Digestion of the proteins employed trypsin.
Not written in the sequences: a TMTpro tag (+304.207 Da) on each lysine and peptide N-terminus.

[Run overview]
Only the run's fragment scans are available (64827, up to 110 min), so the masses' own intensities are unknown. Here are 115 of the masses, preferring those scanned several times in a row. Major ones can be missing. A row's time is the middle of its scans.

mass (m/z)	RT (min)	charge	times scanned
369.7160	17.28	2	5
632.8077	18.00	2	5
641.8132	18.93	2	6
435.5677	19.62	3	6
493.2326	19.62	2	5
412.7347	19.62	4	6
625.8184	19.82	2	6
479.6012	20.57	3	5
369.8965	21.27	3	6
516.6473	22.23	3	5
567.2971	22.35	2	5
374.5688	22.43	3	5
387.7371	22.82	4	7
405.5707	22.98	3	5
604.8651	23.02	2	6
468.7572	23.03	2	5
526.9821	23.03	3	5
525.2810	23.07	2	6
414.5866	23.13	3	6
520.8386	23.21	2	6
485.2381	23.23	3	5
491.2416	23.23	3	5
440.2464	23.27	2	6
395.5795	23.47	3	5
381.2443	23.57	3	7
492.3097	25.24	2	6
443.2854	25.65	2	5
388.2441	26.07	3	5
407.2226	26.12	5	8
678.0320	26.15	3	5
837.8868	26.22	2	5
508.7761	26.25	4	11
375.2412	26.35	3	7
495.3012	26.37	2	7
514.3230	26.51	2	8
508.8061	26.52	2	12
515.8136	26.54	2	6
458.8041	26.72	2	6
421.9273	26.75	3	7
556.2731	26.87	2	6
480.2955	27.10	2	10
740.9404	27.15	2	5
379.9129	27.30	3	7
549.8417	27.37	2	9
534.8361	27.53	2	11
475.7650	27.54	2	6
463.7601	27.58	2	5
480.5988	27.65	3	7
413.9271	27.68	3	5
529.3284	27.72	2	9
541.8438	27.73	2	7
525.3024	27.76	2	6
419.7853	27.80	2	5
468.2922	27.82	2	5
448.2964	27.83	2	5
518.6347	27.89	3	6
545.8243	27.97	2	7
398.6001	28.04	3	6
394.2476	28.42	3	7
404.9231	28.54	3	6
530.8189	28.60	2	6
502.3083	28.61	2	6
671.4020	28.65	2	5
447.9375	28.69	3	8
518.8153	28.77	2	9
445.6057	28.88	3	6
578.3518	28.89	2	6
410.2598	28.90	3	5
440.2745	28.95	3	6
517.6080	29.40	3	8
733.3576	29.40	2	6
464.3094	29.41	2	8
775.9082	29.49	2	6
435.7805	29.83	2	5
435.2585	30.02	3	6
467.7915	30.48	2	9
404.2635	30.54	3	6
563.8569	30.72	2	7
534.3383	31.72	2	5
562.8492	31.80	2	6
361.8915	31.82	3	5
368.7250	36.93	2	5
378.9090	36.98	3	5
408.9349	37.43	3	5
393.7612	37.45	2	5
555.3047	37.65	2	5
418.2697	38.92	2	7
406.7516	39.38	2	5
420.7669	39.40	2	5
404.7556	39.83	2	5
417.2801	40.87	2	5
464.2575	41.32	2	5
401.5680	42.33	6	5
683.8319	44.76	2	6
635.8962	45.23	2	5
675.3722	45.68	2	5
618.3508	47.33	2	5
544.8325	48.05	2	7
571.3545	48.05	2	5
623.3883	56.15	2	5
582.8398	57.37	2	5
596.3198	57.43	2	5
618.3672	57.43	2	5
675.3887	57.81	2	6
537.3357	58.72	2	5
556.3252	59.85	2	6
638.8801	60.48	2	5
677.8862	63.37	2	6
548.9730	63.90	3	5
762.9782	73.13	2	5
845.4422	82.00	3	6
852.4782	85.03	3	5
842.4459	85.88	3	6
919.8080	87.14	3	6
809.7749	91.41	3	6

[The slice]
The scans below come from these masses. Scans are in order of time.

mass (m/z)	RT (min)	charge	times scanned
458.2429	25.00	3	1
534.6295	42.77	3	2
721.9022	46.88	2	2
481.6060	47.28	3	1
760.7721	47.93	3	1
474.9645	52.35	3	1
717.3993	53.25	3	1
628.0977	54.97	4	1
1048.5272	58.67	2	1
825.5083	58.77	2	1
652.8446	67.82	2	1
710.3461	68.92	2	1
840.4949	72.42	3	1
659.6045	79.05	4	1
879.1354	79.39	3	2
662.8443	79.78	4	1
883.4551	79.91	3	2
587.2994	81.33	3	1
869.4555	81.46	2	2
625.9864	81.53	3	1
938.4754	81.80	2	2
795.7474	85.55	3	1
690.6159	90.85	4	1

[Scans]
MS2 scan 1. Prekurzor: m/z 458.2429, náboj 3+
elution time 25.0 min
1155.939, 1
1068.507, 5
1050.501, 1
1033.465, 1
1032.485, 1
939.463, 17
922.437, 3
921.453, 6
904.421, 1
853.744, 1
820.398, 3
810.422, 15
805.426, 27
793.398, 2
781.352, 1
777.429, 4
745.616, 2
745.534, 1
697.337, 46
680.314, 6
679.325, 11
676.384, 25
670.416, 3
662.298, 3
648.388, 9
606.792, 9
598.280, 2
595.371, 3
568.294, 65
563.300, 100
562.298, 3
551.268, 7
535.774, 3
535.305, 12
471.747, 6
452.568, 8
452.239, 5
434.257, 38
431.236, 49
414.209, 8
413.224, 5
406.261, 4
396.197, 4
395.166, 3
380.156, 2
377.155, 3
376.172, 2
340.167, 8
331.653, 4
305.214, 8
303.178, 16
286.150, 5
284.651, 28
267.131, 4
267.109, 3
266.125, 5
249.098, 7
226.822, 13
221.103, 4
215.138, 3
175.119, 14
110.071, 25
Matched peaks: y1 175.119; y2 303.178; y3 431.236; y4 568.294; y4 2+ 284.651; y5 697.337; y6 810.422; y7 939.463; b1 434.257; b2 563.300; b3 676.384; b4 805.426; b5 2+ 471.747; b6 2+ 535.774; y2-NH3 286.150; y3-H2O 413.224; y3-NH3 414.209; y4-NH3 551.268; y5-H2O 679.325; y5-NH3 680.314; y5-H2O 2+ 340.167; y6-NH3 793.398; y7-H2O 921.453; y7-NH3 922.437; a1 406.261; a2 535.305; a3 648.388; a4 777.429; prec-H2O 3+ 452.239; prec-NH3 3+ 452.568; int EH-H2O 249.098; int HQ 266.125; int EH 267.109; int EHQ-H2O 377.155; int EHQ 395.166; H immonium 110.071; tag ion 305.214
Proposed peptide: EEIEHQQR
Reliability: 65%
Alternatives: EELEHQQR (confidence 35%)
I/L variants: identical fragment masses.

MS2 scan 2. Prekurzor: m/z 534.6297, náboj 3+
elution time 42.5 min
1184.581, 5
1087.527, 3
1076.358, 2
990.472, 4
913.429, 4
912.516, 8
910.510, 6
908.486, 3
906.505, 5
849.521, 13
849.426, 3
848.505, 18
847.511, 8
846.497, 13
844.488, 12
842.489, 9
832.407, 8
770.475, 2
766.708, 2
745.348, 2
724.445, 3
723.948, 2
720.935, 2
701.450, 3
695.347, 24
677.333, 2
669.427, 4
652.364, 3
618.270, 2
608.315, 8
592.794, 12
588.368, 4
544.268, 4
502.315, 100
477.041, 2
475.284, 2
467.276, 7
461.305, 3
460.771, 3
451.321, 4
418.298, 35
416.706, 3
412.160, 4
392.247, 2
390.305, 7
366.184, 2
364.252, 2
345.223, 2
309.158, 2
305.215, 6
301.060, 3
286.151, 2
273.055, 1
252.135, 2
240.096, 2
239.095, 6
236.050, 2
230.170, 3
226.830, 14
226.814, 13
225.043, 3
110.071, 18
Matched peaks: y5 608.315; y6 695.347; y7 832.407; y7 2+ 416.706; y9 990.472; y10 1087.527; y10 2+ 544.268; y11 1184.581; y11 2+ 592.794; b1 418.298; b4 669.427; b5 770.475; y6-H2O 677.333; a1 390.305; int PPG 252.135; H immonium 110.071; tag ion 305.215
Proposed peptide: IPPGTHSGQTFR
Reliability: 99%

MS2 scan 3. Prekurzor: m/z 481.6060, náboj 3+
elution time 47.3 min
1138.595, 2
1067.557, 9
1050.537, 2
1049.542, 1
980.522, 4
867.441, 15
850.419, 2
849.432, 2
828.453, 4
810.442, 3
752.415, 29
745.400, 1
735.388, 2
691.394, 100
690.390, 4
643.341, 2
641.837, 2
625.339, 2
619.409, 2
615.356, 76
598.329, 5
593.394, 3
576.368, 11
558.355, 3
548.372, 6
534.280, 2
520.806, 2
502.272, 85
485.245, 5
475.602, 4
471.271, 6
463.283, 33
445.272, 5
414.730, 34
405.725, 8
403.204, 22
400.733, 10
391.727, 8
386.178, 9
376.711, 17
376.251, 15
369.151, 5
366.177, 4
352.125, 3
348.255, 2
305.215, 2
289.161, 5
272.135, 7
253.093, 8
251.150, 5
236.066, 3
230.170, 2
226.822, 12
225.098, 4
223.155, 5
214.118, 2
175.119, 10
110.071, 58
Matched peaks: y1 175.119; y2 289.161; y3 403.204; y4 502.272; y5 615.356; y6 752.415; y6 2+ 376.711; y7 867.441; y8 980.522; y9 1067.557; y9 2+ 534.280; b1 376.251; b2 463.283; b3 576.368; b4 691.394; b5 828.453; b5 2+ 414.730; b6 2+ 471.271; b7 2+ 520.806; y2-NH3 272.135; y3-NH3 386.178; y4-NH3 485.245; y5-NH3 598.329; y6-NH3 735.388; y7-H2O 849.432; y7-NH3 850.419; y9-H2O 1049.542; y9-NH3 1050.537; b2-H2O 445.272; b3-H2O 558.355; b5-H2O 810.442; b5-H2O 2+ 405.725; a1 348.255; a3 548.372; prec-H2O 3+ 475.602; int VN 214.118; int HL-CO 223.155; int DH-CO 225.098; int HL 251.150; int DH 253.093; int IDH 366.177; H immonium 110.071; tag ion 305.215
Proposed peptide: ASIDHLVNNR
Reliability: 99%

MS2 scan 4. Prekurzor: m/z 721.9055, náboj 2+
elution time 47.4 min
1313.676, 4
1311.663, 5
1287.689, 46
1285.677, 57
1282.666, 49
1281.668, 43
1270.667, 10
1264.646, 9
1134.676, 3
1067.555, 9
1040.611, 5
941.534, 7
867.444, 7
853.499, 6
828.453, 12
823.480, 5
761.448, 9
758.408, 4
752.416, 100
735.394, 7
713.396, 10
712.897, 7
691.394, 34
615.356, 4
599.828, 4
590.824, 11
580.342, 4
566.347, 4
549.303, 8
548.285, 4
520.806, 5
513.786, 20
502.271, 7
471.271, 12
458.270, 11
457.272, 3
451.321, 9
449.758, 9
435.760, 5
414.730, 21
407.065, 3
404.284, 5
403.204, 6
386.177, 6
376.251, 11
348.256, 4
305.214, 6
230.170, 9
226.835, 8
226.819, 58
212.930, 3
Same neutral mass as scan 3, at another charge and at about the same time. Recurring here: that scan's b6 2+, b7 2+, y3, y4, y5, y6, y7 and y9.
Matched peaks: y3 403.204; y4 502.271; y5 615.356; y6 752.416; y7 867.444; y9 1067.555; b1 376.251; b4 691.394; b5 828.453; b5 2+ 414.730; b6 941.534; b6 2+ 471.271; b7 1040.611; b7 2+ 520.806; y3-NH3 386.177; y6-NH3 735.394; a1 348.256; prec-H2O 2+ 712.897; prec-NH3 2+ 713.396; tag ion 305.214
Proposed peptide: ASIDHLVNNR
Reliability: 99%

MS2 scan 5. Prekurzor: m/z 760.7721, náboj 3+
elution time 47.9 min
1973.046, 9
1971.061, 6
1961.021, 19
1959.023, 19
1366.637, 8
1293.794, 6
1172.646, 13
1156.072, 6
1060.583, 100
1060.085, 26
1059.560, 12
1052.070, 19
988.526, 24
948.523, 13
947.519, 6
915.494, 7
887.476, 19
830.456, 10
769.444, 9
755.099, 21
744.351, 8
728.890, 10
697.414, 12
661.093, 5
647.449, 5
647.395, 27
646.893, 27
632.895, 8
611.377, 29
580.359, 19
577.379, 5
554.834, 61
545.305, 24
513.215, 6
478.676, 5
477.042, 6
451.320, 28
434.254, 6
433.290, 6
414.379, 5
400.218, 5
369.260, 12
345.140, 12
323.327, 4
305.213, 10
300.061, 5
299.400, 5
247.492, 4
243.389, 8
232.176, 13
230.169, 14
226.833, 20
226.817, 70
Matched peaks: y1 451.320; y2 580.359; y4 830.456; y5 887.476; y6 988.526; y7 1059.560; y8 1172.646; b1 2+ 369.260; b2 2+ 433.290; b4 2+ 554.834; b5 2+ 611.377; b6 2+ 646.893; b7 2+ 697.414; b9 2+ 769.444; b11 2+ 915.494; prec-NH3 3+ 755.099; tag ion 305.213; b6 2+ isotope 647.395
Proposed peptide: KQQDLATGSYEK
Reliability: 99%

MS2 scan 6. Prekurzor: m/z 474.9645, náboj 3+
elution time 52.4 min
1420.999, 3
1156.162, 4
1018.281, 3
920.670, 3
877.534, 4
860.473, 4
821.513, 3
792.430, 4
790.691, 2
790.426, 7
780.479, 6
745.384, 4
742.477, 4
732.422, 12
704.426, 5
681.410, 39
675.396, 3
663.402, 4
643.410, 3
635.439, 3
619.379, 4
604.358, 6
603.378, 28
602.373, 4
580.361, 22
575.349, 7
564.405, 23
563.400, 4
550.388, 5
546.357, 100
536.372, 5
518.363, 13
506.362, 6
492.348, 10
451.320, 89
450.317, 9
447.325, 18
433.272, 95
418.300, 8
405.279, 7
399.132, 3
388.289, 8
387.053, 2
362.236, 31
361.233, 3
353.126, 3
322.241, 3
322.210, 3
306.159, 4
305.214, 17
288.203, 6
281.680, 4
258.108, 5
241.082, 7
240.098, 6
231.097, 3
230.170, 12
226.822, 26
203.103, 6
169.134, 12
Matched peaks: y1 451.320; y2 580.361; y3 681.410; y4 780.479; y5 877.534; b1 433.272; b2 546.357; b3 643.410; b4 742.477; y2-H2O 2+ 281.680; y3-H2O 663.402; a1 405.279; a2 518.363; int TE-CO 203.103; int TE 231.097; tag ion 305.214
Proposed peptide: QIPVTEK
Reliability: 99%

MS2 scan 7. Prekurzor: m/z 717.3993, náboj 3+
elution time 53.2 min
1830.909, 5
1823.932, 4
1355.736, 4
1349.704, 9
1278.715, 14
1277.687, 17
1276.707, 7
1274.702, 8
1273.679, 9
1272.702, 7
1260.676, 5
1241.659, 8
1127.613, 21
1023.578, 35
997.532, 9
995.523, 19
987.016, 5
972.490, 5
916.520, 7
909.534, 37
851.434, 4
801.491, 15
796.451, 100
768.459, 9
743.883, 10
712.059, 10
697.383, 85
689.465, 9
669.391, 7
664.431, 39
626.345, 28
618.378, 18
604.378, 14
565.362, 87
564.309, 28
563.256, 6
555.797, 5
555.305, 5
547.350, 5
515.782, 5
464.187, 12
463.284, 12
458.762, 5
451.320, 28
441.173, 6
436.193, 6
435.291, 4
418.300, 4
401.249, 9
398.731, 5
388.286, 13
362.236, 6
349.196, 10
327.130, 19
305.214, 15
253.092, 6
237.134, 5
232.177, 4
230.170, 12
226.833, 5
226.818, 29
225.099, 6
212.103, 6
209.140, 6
Matched peaks: y1 451.320; y2 565.362; y3 664.431; y4 801.491; y4 2+ 401.249; y5 916.520; y5 2+ 458.762; y6 2+ 515.782; y7 1127.613; y7 2+ 564.309; y8 1241.659; b1 362.236; b2 463.284; b3 626.345; b4 697.383; b5 796.451; b6 909.534; b7 1023.578; b10 1349.704; b11 2+ 743.883; y2-H2O 547.350; y7-H2O 2+ 555.305; y7-NH3 2+ 555.797; a2 435.291; a4 669.391; a5 768.459; int HV-CO 209.140; int NP 212.103; int DH-CO 225.099; int HV 237.134; int DH 253.092; int PND 327.130; int NPND 441.173; int PNDH 464.187; int PNDHV 563.256; tag ion 305.214
Proposed peptide: GTYAVINPNDHVNK
Reliability: 99%

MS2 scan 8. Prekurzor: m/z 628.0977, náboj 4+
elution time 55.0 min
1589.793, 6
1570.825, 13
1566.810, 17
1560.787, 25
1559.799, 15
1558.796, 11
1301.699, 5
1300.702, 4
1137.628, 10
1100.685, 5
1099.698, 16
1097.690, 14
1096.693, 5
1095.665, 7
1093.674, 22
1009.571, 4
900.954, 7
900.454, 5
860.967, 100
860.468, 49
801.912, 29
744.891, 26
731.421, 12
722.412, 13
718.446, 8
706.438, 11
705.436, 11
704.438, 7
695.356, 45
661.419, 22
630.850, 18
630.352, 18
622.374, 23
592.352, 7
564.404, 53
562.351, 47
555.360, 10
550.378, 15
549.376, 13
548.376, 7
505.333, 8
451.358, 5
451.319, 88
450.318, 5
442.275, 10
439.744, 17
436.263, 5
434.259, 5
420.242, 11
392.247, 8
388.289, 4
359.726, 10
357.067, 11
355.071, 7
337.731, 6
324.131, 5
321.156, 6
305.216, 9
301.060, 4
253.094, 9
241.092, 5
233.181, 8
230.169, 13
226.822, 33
Matched peaks: y1 451.319; y2 564.404; b1 392.247; b2 505.333; b3 562.351; b4 661.419; b5 718.446; b7 1009.571; b8 1137.628; b10 2+ 695.356; b11 2+ 744.891; b12 2+ 801.912; b14-H2O 2+ 900.454; tag ion 305.216; b14-H2O 2+ isotope 900.954
Proposed peptide: SIGVGQYQHDVNQSQLK
Reliability: 99%

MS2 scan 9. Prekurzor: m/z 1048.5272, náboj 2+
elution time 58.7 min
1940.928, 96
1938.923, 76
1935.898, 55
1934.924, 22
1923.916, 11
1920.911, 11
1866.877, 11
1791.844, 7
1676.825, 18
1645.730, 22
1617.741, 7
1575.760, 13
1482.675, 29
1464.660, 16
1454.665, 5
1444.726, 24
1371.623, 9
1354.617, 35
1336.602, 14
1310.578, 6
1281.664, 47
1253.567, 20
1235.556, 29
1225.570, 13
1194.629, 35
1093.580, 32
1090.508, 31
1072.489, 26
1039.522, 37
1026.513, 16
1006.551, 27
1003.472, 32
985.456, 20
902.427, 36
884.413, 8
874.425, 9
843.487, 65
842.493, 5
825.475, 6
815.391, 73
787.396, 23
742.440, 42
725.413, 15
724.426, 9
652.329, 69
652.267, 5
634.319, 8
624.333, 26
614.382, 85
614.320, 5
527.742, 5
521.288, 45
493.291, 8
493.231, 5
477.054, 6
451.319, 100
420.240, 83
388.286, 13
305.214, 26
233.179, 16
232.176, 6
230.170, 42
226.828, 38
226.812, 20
Matched peaks: y1 451.319; y2 614.382; y3 742.440; y4 843.487; y5 1006.551; y6 1093.580; y7 1194.629; y8 1281.664; y9 1444.726; y10 1575.760; y11 1676.825; b1 420.240; b2 521.288; b3 652.329; b4 815.391; b5 902.427; b6 1003.472; b7 1090.508; b8 1253.567; b9 1354.617; b10 1482.675; b11 1645.730; y3-H2O 724.426; y3-NH3 725.413; y4-H2O 825.475; b3-H2O 634.319; b5-H2O 884.413; b6-H2O 985.456; b7-H2O 1072.489; b8-H2O 1235.556; b9-H2O 1336.602; b10-H2O 1464.660; a2 493.291; a3 624.333; a4 787.396; a5 874.425; a8 1225.570; a11 1617.741; prec-H2O 2+ 1039.522; tag ion 305.214
Proposed peptide: DTMYSTSYTQYK
Reliability: 99%

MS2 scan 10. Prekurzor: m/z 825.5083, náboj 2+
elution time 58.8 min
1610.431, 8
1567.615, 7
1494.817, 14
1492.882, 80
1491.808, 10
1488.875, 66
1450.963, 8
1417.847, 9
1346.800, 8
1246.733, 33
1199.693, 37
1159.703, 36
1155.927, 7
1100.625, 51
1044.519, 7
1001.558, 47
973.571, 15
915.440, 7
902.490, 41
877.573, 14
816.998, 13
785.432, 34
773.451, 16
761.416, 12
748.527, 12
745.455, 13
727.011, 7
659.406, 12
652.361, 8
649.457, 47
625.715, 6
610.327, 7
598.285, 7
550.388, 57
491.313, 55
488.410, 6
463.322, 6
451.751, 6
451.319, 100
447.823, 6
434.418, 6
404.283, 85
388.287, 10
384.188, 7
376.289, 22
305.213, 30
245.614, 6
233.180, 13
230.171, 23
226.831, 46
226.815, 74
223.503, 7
Matched peaks: y1 451.319; y2 550.388; y3 649.457; y4 748.527; y5 877.573; y8 1159.703; y9 1246.733; b1 404.283; b2 491.313; b4 659.406; b5 773.451; b6 902.490; b7 1001.558; b8 1100.625; b9 1199.693; a1 376.289; a2 463.322; a5 745.455; prec-NH3 2+ 816.998; tag ion 305.213
Proposed peptide: VSPANEVVVK
Reliability: 99%

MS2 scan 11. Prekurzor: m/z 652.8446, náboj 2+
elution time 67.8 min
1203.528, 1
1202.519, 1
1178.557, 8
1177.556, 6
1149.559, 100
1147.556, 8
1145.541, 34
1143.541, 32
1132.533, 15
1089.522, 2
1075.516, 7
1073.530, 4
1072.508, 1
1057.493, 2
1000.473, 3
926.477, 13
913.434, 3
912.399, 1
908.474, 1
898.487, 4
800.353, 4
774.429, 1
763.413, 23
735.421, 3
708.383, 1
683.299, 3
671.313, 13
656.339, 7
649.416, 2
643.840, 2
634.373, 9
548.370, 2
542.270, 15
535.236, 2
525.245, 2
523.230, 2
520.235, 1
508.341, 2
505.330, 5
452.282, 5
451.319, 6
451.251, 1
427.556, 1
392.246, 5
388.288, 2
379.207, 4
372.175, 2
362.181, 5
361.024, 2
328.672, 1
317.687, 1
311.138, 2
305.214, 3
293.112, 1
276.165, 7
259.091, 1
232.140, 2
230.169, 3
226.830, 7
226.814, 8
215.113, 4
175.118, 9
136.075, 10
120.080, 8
Matched peaks: y1 175.118; y2 232.140; y3 379.207; y4 542.270; y5 671.313; y6 800.353; y7 913.434; b1 392.246; b2 505.330; b3 634.373; b4 763.413; b5 926.477; y2-NH3 215.113; y3-NH3 362.181; y4-NH3 525.245; b5-H2O 908.474; a4 735.421; a5 898.487; prec-H2O 2+ 643.840; int LEQ(+0.98) 372.175; int LEQ(+0.98)Y 535.236; F immonium 120.080; Y immonium 136.075; tag ion 305.214
Proposed peptide: SLEQ(+0.98)YFGR
Reliability: 99%

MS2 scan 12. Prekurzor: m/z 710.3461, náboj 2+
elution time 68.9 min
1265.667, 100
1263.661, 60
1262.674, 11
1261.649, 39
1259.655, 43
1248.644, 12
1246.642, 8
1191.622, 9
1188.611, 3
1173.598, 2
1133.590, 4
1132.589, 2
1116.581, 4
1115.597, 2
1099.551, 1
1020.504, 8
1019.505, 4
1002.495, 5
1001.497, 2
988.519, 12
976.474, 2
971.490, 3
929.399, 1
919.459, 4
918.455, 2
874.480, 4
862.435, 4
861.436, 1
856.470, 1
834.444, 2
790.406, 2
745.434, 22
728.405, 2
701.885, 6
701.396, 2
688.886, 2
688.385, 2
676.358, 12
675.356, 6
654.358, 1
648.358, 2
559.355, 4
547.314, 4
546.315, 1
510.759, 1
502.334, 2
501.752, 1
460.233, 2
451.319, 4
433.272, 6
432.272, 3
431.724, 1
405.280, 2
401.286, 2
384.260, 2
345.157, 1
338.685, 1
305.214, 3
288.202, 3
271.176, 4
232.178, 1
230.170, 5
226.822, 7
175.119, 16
Matched peaks: y1 175.119; y7 929.399; b2 654.358; b5 1001.497; tag ion 305.214
Proposed peptide: WYFAEEDR
Reliability: 90%
Further peaks fit a co-eluting peptide: QNEWGTLLR (2+), giving y2 288.202; y3 401.286; y4 502.334; b2 547.314; y5 559.355; b3 676.358; y6 745.434; b4 862.435; y7 874.480; b5 919.459; y8 988.519; b6 1020.504; b7 1133.590

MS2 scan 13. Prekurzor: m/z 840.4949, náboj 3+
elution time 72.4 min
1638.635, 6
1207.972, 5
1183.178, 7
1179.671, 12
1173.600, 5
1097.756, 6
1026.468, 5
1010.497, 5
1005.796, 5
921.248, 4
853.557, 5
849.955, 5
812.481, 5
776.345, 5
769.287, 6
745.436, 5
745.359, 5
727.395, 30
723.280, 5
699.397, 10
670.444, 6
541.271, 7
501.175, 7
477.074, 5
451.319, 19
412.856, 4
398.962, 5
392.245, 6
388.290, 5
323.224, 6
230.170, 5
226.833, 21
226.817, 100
Matched peaks: y1 451.319; y4 1097.756; y6 2+ 670.444; b1 392.245; b7 1010.497
Proposed peptide: SVETSSDAVIETLKK
Reliability: 90%

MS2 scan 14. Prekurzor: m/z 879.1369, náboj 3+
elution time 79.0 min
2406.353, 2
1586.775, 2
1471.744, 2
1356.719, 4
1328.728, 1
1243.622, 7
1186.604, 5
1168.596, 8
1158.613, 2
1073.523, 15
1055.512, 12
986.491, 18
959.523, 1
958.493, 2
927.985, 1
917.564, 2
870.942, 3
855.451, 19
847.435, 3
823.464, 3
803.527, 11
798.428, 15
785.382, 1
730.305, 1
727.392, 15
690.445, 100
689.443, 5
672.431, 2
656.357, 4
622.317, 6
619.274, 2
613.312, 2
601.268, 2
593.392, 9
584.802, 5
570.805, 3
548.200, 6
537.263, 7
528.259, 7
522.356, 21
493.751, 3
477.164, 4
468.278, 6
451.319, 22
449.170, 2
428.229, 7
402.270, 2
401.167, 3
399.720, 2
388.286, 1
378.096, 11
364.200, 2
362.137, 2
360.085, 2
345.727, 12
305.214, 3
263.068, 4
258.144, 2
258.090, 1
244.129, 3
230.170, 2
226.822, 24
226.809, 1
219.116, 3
Matched peaks: y1 451.319; y2 522.356; y3 593.392; y4 690.445; y4 2+ 345.727; y5 803.527; y5 2+ 402.270; b1 468.278; b3 656.357; b4 727.392; b5 798.428; b6 855.451; b7 986.491; b8 1073.523; b9 1186.604; b10 1243.622; b11 1356.719; b12 1471.744; b13 1586.775; y4-H2O 672.431; b8-H2O 1055.512; b9-H2O 1168.596; a7 958.493; a9 1158.613; int TAA 244.129; int SIG 258.144; int DM(+15.99) 263.068; int DM(+15.99)V 362.137; int DDM(+15.99) 378.096; int GIDD 401.167; int DDM(+15.99)V 477.164; tag ion 305.214
Proposed peptide: YSTAAGMSIGIDDM(+15.99)VIPAAK
Reliability: 99%

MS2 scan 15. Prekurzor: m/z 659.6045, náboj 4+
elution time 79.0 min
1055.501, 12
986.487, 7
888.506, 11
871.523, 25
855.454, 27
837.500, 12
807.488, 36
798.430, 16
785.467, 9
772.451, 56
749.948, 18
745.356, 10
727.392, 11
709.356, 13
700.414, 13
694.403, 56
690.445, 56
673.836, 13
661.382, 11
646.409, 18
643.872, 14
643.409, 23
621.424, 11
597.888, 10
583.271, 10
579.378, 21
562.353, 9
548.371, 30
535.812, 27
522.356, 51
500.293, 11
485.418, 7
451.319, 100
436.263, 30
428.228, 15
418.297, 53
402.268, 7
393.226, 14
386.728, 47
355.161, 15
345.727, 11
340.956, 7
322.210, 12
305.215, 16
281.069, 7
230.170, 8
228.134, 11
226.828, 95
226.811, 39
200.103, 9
Same neutral mass as scan 14, at another charge and at about the same time. Recurring here: scan 14's b5, b6, b7, y1, y2, y4, y4 2+ and y5 2+.
Matched peaks: y1 451.319; y2 522.356; y4 690.445; y4 2+ 345.727; y5 2+ 402.268; b4 727.392; b5 798.430; b6 855.454; b7 986.487; int AAG 200.103; tag ion 305.215
Proposed peptide: YSTAAGMSIGIDDM(+15.99)VIPAAK
Reliability: 80%
Alternatives: YSTAAGM(+15.99)SIGIDDMVIPAAK (confidence 10%)
The doubt is over which residue is modified.

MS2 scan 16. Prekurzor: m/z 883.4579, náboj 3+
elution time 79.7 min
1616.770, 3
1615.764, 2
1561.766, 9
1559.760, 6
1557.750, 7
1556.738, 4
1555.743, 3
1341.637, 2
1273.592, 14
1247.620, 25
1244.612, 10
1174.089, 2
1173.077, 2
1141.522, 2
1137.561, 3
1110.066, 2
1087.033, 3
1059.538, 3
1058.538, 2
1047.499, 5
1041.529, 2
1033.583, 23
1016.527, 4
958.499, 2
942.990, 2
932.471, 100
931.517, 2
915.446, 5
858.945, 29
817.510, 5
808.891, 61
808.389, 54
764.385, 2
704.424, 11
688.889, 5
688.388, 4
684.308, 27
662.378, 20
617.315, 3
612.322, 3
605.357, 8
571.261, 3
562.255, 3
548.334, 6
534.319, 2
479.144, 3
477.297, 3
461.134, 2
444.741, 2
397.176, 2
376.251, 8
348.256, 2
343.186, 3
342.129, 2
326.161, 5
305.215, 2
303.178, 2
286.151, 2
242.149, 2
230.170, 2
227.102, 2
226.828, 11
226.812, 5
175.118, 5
Matched peaks: y1 175.118; y2 303.178; y4 617.315; y5 764.385; y7 932.471; y8 1047.499; y10 1273.592; y12 1615.764; y12 2+ 808.389; b1 376.251; b2 477.297; b3 534.319; b4 605.357; b5 704.424; b6 817.510; b8 1033.583; b10 2+ 688.388; b13 2+ 858.945; b15 2+ 942.990; b16 2+ 1016.527; y2-NH3 286.151; y7-NH3 915.446; a1 348.256; int PE 227.102; int PED 342.129; int WR 343.186; tag ion 305.215; b10 2+ isotope 688.889; y12 2+ isotope 808.891; y12 isotope 1616.770
Proposed peptide: ATGAVITDWRPEDPAFWQQR
Reliability: 99%

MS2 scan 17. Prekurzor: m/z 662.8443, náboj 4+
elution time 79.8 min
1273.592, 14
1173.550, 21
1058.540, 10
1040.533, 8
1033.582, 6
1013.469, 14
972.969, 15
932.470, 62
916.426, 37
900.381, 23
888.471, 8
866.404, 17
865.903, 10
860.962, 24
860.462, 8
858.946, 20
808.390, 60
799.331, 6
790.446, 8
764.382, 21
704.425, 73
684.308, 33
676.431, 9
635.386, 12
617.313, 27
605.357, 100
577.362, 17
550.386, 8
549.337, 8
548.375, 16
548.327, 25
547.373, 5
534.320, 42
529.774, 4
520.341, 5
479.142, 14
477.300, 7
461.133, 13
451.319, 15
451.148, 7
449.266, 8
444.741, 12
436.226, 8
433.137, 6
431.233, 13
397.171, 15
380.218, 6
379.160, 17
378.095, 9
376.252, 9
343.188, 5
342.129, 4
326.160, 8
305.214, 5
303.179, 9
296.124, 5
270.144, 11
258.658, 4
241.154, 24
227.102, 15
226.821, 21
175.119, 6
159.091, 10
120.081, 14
Same neutral mass as scan 16, at another charge and at about the same time. The peaks in common include that scan's b13 2+, y1, y2, y4, y5, y7, y10 and y12 2+.
Matched peaks: y1 175.119; y2 303.179; y3 431.233; y4 617.313; y5 764.382; y7 932.470; y10 1273.592; y12 2+ 808.390; y13 2+ 865.903; y14 2+ 916.426; y15 2+ 972.969; b1 376.252; b2 477.300; b3 534.320; b4 605.357; b5 704.425; b8 1033.582; b13 2+ 858.946; a4 577.362; a5 676.431; int PE 227.102; int PED 342.129; int WR 343.188; F immonium 120.081; W immonium 159.091; tag ion 305.214; y13 2+ isotope 866.404
Proposed peptide: ATGAVITDWRPEDPAFWQQR
Reliability: 99%

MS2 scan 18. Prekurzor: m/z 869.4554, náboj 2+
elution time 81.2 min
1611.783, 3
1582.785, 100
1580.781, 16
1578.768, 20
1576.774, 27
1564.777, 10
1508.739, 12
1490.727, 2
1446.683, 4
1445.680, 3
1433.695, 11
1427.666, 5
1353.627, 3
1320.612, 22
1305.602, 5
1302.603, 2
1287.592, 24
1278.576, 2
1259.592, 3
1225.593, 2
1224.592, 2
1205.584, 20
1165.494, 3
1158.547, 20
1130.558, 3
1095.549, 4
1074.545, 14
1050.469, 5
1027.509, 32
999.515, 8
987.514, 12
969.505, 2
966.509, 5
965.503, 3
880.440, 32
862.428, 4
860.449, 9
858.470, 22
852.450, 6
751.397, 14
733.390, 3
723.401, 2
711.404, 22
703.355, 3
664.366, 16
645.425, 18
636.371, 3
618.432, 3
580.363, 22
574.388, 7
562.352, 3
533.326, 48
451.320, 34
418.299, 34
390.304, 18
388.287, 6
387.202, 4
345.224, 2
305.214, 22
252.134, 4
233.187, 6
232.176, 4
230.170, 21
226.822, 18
Matched peaks: y1 451.320; y2 580.363; y3 711.404; y4 858.470; y5 987.514; y6 1074.545; y7 1205.584; y8 1320.612; b1 418.299; b2 533.326; b3 664.366; b4 751.397; b5 880.440; b6 1027.509; b7 1158.547; b8 1287.592; y2-H2O 562.352; y5-H2O 969.505; y8-H2O 1302.603; b4-H2O 733.390; b5-H2O 862.428; a1 390.304; a3 636.371; a4 723.401; a5 852.450; a6 999.515; a7 1130.558; a8 1259.592; prec-H2O 2+ 860.449; tag ion 305.214
Proposed peptide: IDMSEFMEK
Reliability: 99%

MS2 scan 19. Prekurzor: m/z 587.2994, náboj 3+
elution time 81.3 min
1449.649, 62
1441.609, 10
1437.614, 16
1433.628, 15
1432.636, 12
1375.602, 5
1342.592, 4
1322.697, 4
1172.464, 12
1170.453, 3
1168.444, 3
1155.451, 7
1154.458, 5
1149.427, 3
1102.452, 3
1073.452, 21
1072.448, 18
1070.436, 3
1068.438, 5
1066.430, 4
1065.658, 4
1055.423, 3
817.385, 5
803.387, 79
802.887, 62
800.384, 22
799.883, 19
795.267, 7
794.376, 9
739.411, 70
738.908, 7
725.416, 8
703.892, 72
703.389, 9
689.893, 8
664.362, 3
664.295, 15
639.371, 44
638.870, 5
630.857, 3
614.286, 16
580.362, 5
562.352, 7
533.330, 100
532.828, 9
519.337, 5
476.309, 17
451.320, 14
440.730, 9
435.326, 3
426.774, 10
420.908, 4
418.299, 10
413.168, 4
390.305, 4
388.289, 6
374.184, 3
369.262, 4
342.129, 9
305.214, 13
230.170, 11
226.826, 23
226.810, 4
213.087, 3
Relative to scan 18, this peptide measures about 21.98 Da heavier. Shared peaks include that scan's b1, b2, b3 and y1. Moved by the same mass: scan 18's y8 to 1342.592.
Matched peaks: y1 451.320; y4 2+ 440.730; y7 2+ 614.286; y8 1342.592; b1 418.299; b2 533.330; b3 664.362; a1 390.305; tag ion 305.214
Proposed peptide: IDMSEFMEK with a sodium ion in place of a proton (+21.982 Da) (unlocalised)
Reliability: 90%

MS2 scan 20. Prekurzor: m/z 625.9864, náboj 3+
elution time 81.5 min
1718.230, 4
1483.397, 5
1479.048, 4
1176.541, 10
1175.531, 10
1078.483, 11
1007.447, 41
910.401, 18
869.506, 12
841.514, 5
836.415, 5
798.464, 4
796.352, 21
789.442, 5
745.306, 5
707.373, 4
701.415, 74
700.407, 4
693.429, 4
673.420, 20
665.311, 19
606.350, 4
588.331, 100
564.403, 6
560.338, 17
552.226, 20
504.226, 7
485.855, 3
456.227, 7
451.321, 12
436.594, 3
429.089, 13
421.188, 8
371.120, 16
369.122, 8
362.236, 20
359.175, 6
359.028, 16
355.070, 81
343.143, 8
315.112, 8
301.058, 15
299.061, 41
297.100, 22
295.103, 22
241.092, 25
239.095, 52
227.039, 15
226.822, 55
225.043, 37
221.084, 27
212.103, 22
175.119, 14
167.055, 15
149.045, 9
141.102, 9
Matched peaks: y1 175.119; y3 421.188; y4 552.226; y5 665.311; y6 796.352; y7 910.401; y8 1007.447; y8 2+ 504.226; y9 1078.483; y10 1175.531; b1 362.236; b3 588.331; b4 701.415; b5 798.464; b6 869.506; a3 560.338; a4 673.420; a6 841.514; int PNM 343.143; int NML 359.175; int PNML 456.227; y10 isotope 1176.541
Proposed peptide: GPQ(+0.98)LPAPNMLMMDR
Reliability: 98%

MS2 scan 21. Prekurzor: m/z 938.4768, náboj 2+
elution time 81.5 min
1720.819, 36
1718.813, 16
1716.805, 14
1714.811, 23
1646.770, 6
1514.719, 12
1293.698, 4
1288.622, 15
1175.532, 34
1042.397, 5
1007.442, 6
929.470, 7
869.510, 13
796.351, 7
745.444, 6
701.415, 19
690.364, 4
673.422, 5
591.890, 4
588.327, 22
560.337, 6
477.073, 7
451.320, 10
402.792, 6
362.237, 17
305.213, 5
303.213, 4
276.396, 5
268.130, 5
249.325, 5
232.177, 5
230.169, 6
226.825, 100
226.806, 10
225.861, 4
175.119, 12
The same neutral mass as scan 20, in a different charge state and at about the same time. Recurring here: scan 20's b1, b3, b4, b6, y1, y6, y8 and y10.
Matched peaks: y1 175.119; y6 796.351; y8 1007.442; y10 1175.532; y11 1288.622; y13 1514.719; b1 362.237; b3 588.327; b4 701.415; b6 869.510; a3 560.337; a4 673.422; prec-H2O 2+ 929.470; tag ion 305.213
Proposed peptide: GPQ(+0.98)LPAPNMLMMDR
Reliability: 80%

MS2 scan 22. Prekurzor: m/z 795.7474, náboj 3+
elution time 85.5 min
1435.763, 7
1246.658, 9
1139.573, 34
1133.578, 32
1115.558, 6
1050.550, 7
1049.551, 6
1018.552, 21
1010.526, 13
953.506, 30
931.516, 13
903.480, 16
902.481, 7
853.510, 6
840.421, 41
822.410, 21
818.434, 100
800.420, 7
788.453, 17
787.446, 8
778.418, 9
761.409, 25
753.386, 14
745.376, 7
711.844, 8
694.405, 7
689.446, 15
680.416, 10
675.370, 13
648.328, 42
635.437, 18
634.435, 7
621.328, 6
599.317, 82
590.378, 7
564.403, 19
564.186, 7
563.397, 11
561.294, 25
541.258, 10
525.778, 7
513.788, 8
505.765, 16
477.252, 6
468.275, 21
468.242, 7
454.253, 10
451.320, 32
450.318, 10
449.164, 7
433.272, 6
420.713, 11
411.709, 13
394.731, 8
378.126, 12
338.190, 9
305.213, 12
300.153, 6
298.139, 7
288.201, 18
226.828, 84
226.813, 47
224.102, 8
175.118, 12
Matched peaks: y1 175.118; y2 288.201; y5 561.294; y6 648.328; y7 761.409; y8 818.434; y9 931.516; y10 1018.552; y11 1133.578; y12 1246.658; b1 468.275; b2 599.317; b4 753.386; b5 840.421; b6 953.506; b7 1010.526; b8 1139.573; y8-H2O 800.420; y11-H2O 1115.558; b5-H2O 822.410; int LGE 300.153; int PGSLGE 541.258; tag ion 305.213
Proposed peptide: YMPGSLGELDSLGLSGSEIR
Reliability: 99%

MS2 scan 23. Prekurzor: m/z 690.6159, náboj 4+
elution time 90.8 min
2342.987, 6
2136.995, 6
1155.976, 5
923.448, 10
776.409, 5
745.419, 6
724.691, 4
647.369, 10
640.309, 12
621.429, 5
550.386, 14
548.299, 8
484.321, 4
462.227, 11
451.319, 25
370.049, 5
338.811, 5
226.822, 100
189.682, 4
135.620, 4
Matched peaks: y1 451.319; y2 550.386; y3 621.429; b3 548.299; b4 647.369; b5 776.409; b6 923.448
Proposed peptide: AGDVEM(+15.99)LQDMILSATNEAVK
Reliability: 90%

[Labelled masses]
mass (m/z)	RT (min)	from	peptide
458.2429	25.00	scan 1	EEIEHQQR (I or L uncertain)
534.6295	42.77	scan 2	IPPGTHSGQTFR
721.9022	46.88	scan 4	ASIDHLVNNR
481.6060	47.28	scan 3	ASIDHLVNNR
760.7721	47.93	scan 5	KQQDLATGSYEK
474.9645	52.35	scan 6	QIPVTEK
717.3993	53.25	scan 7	GTYAVINPNDHVNK
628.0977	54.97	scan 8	SIGVGQYQHDVNQSQLK
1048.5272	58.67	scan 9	DTMYSTSYTQYK
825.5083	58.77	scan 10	VSPANEVVVK
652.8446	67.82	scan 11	SLEQ(+0.98)YFGR
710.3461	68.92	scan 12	WYFAEEDR
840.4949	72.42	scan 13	SVETSSDAVIETLKK
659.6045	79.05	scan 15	YSTAAGMSIGIDDM(+15.99)VIPAAK (site uncertain)
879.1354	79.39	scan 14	YSTAAGMSIGIDDM(+15.99)VIPAAK
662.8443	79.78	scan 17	ATGAVITDWRPEDPAFWQQR
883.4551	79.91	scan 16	ATGAVITDWRPEDPAFWQQR
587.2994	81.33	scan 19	IDMSEFMEK with a sodium ion in place of a proton (+21.982 Da); the site is not settled
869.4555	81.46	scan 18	IDMSEFMEK
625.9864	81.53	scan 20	GPQ(+0.98)LPAPNMLMMDR
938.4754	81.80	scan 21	GPQ(+0.98)LPAPNMLMMDR (uncertain)
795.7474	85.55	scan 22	YMPGSLGELDSLGLSGSEIR
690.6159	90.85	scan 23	AGDVEM(+15.99)LQDMILSATNEAVK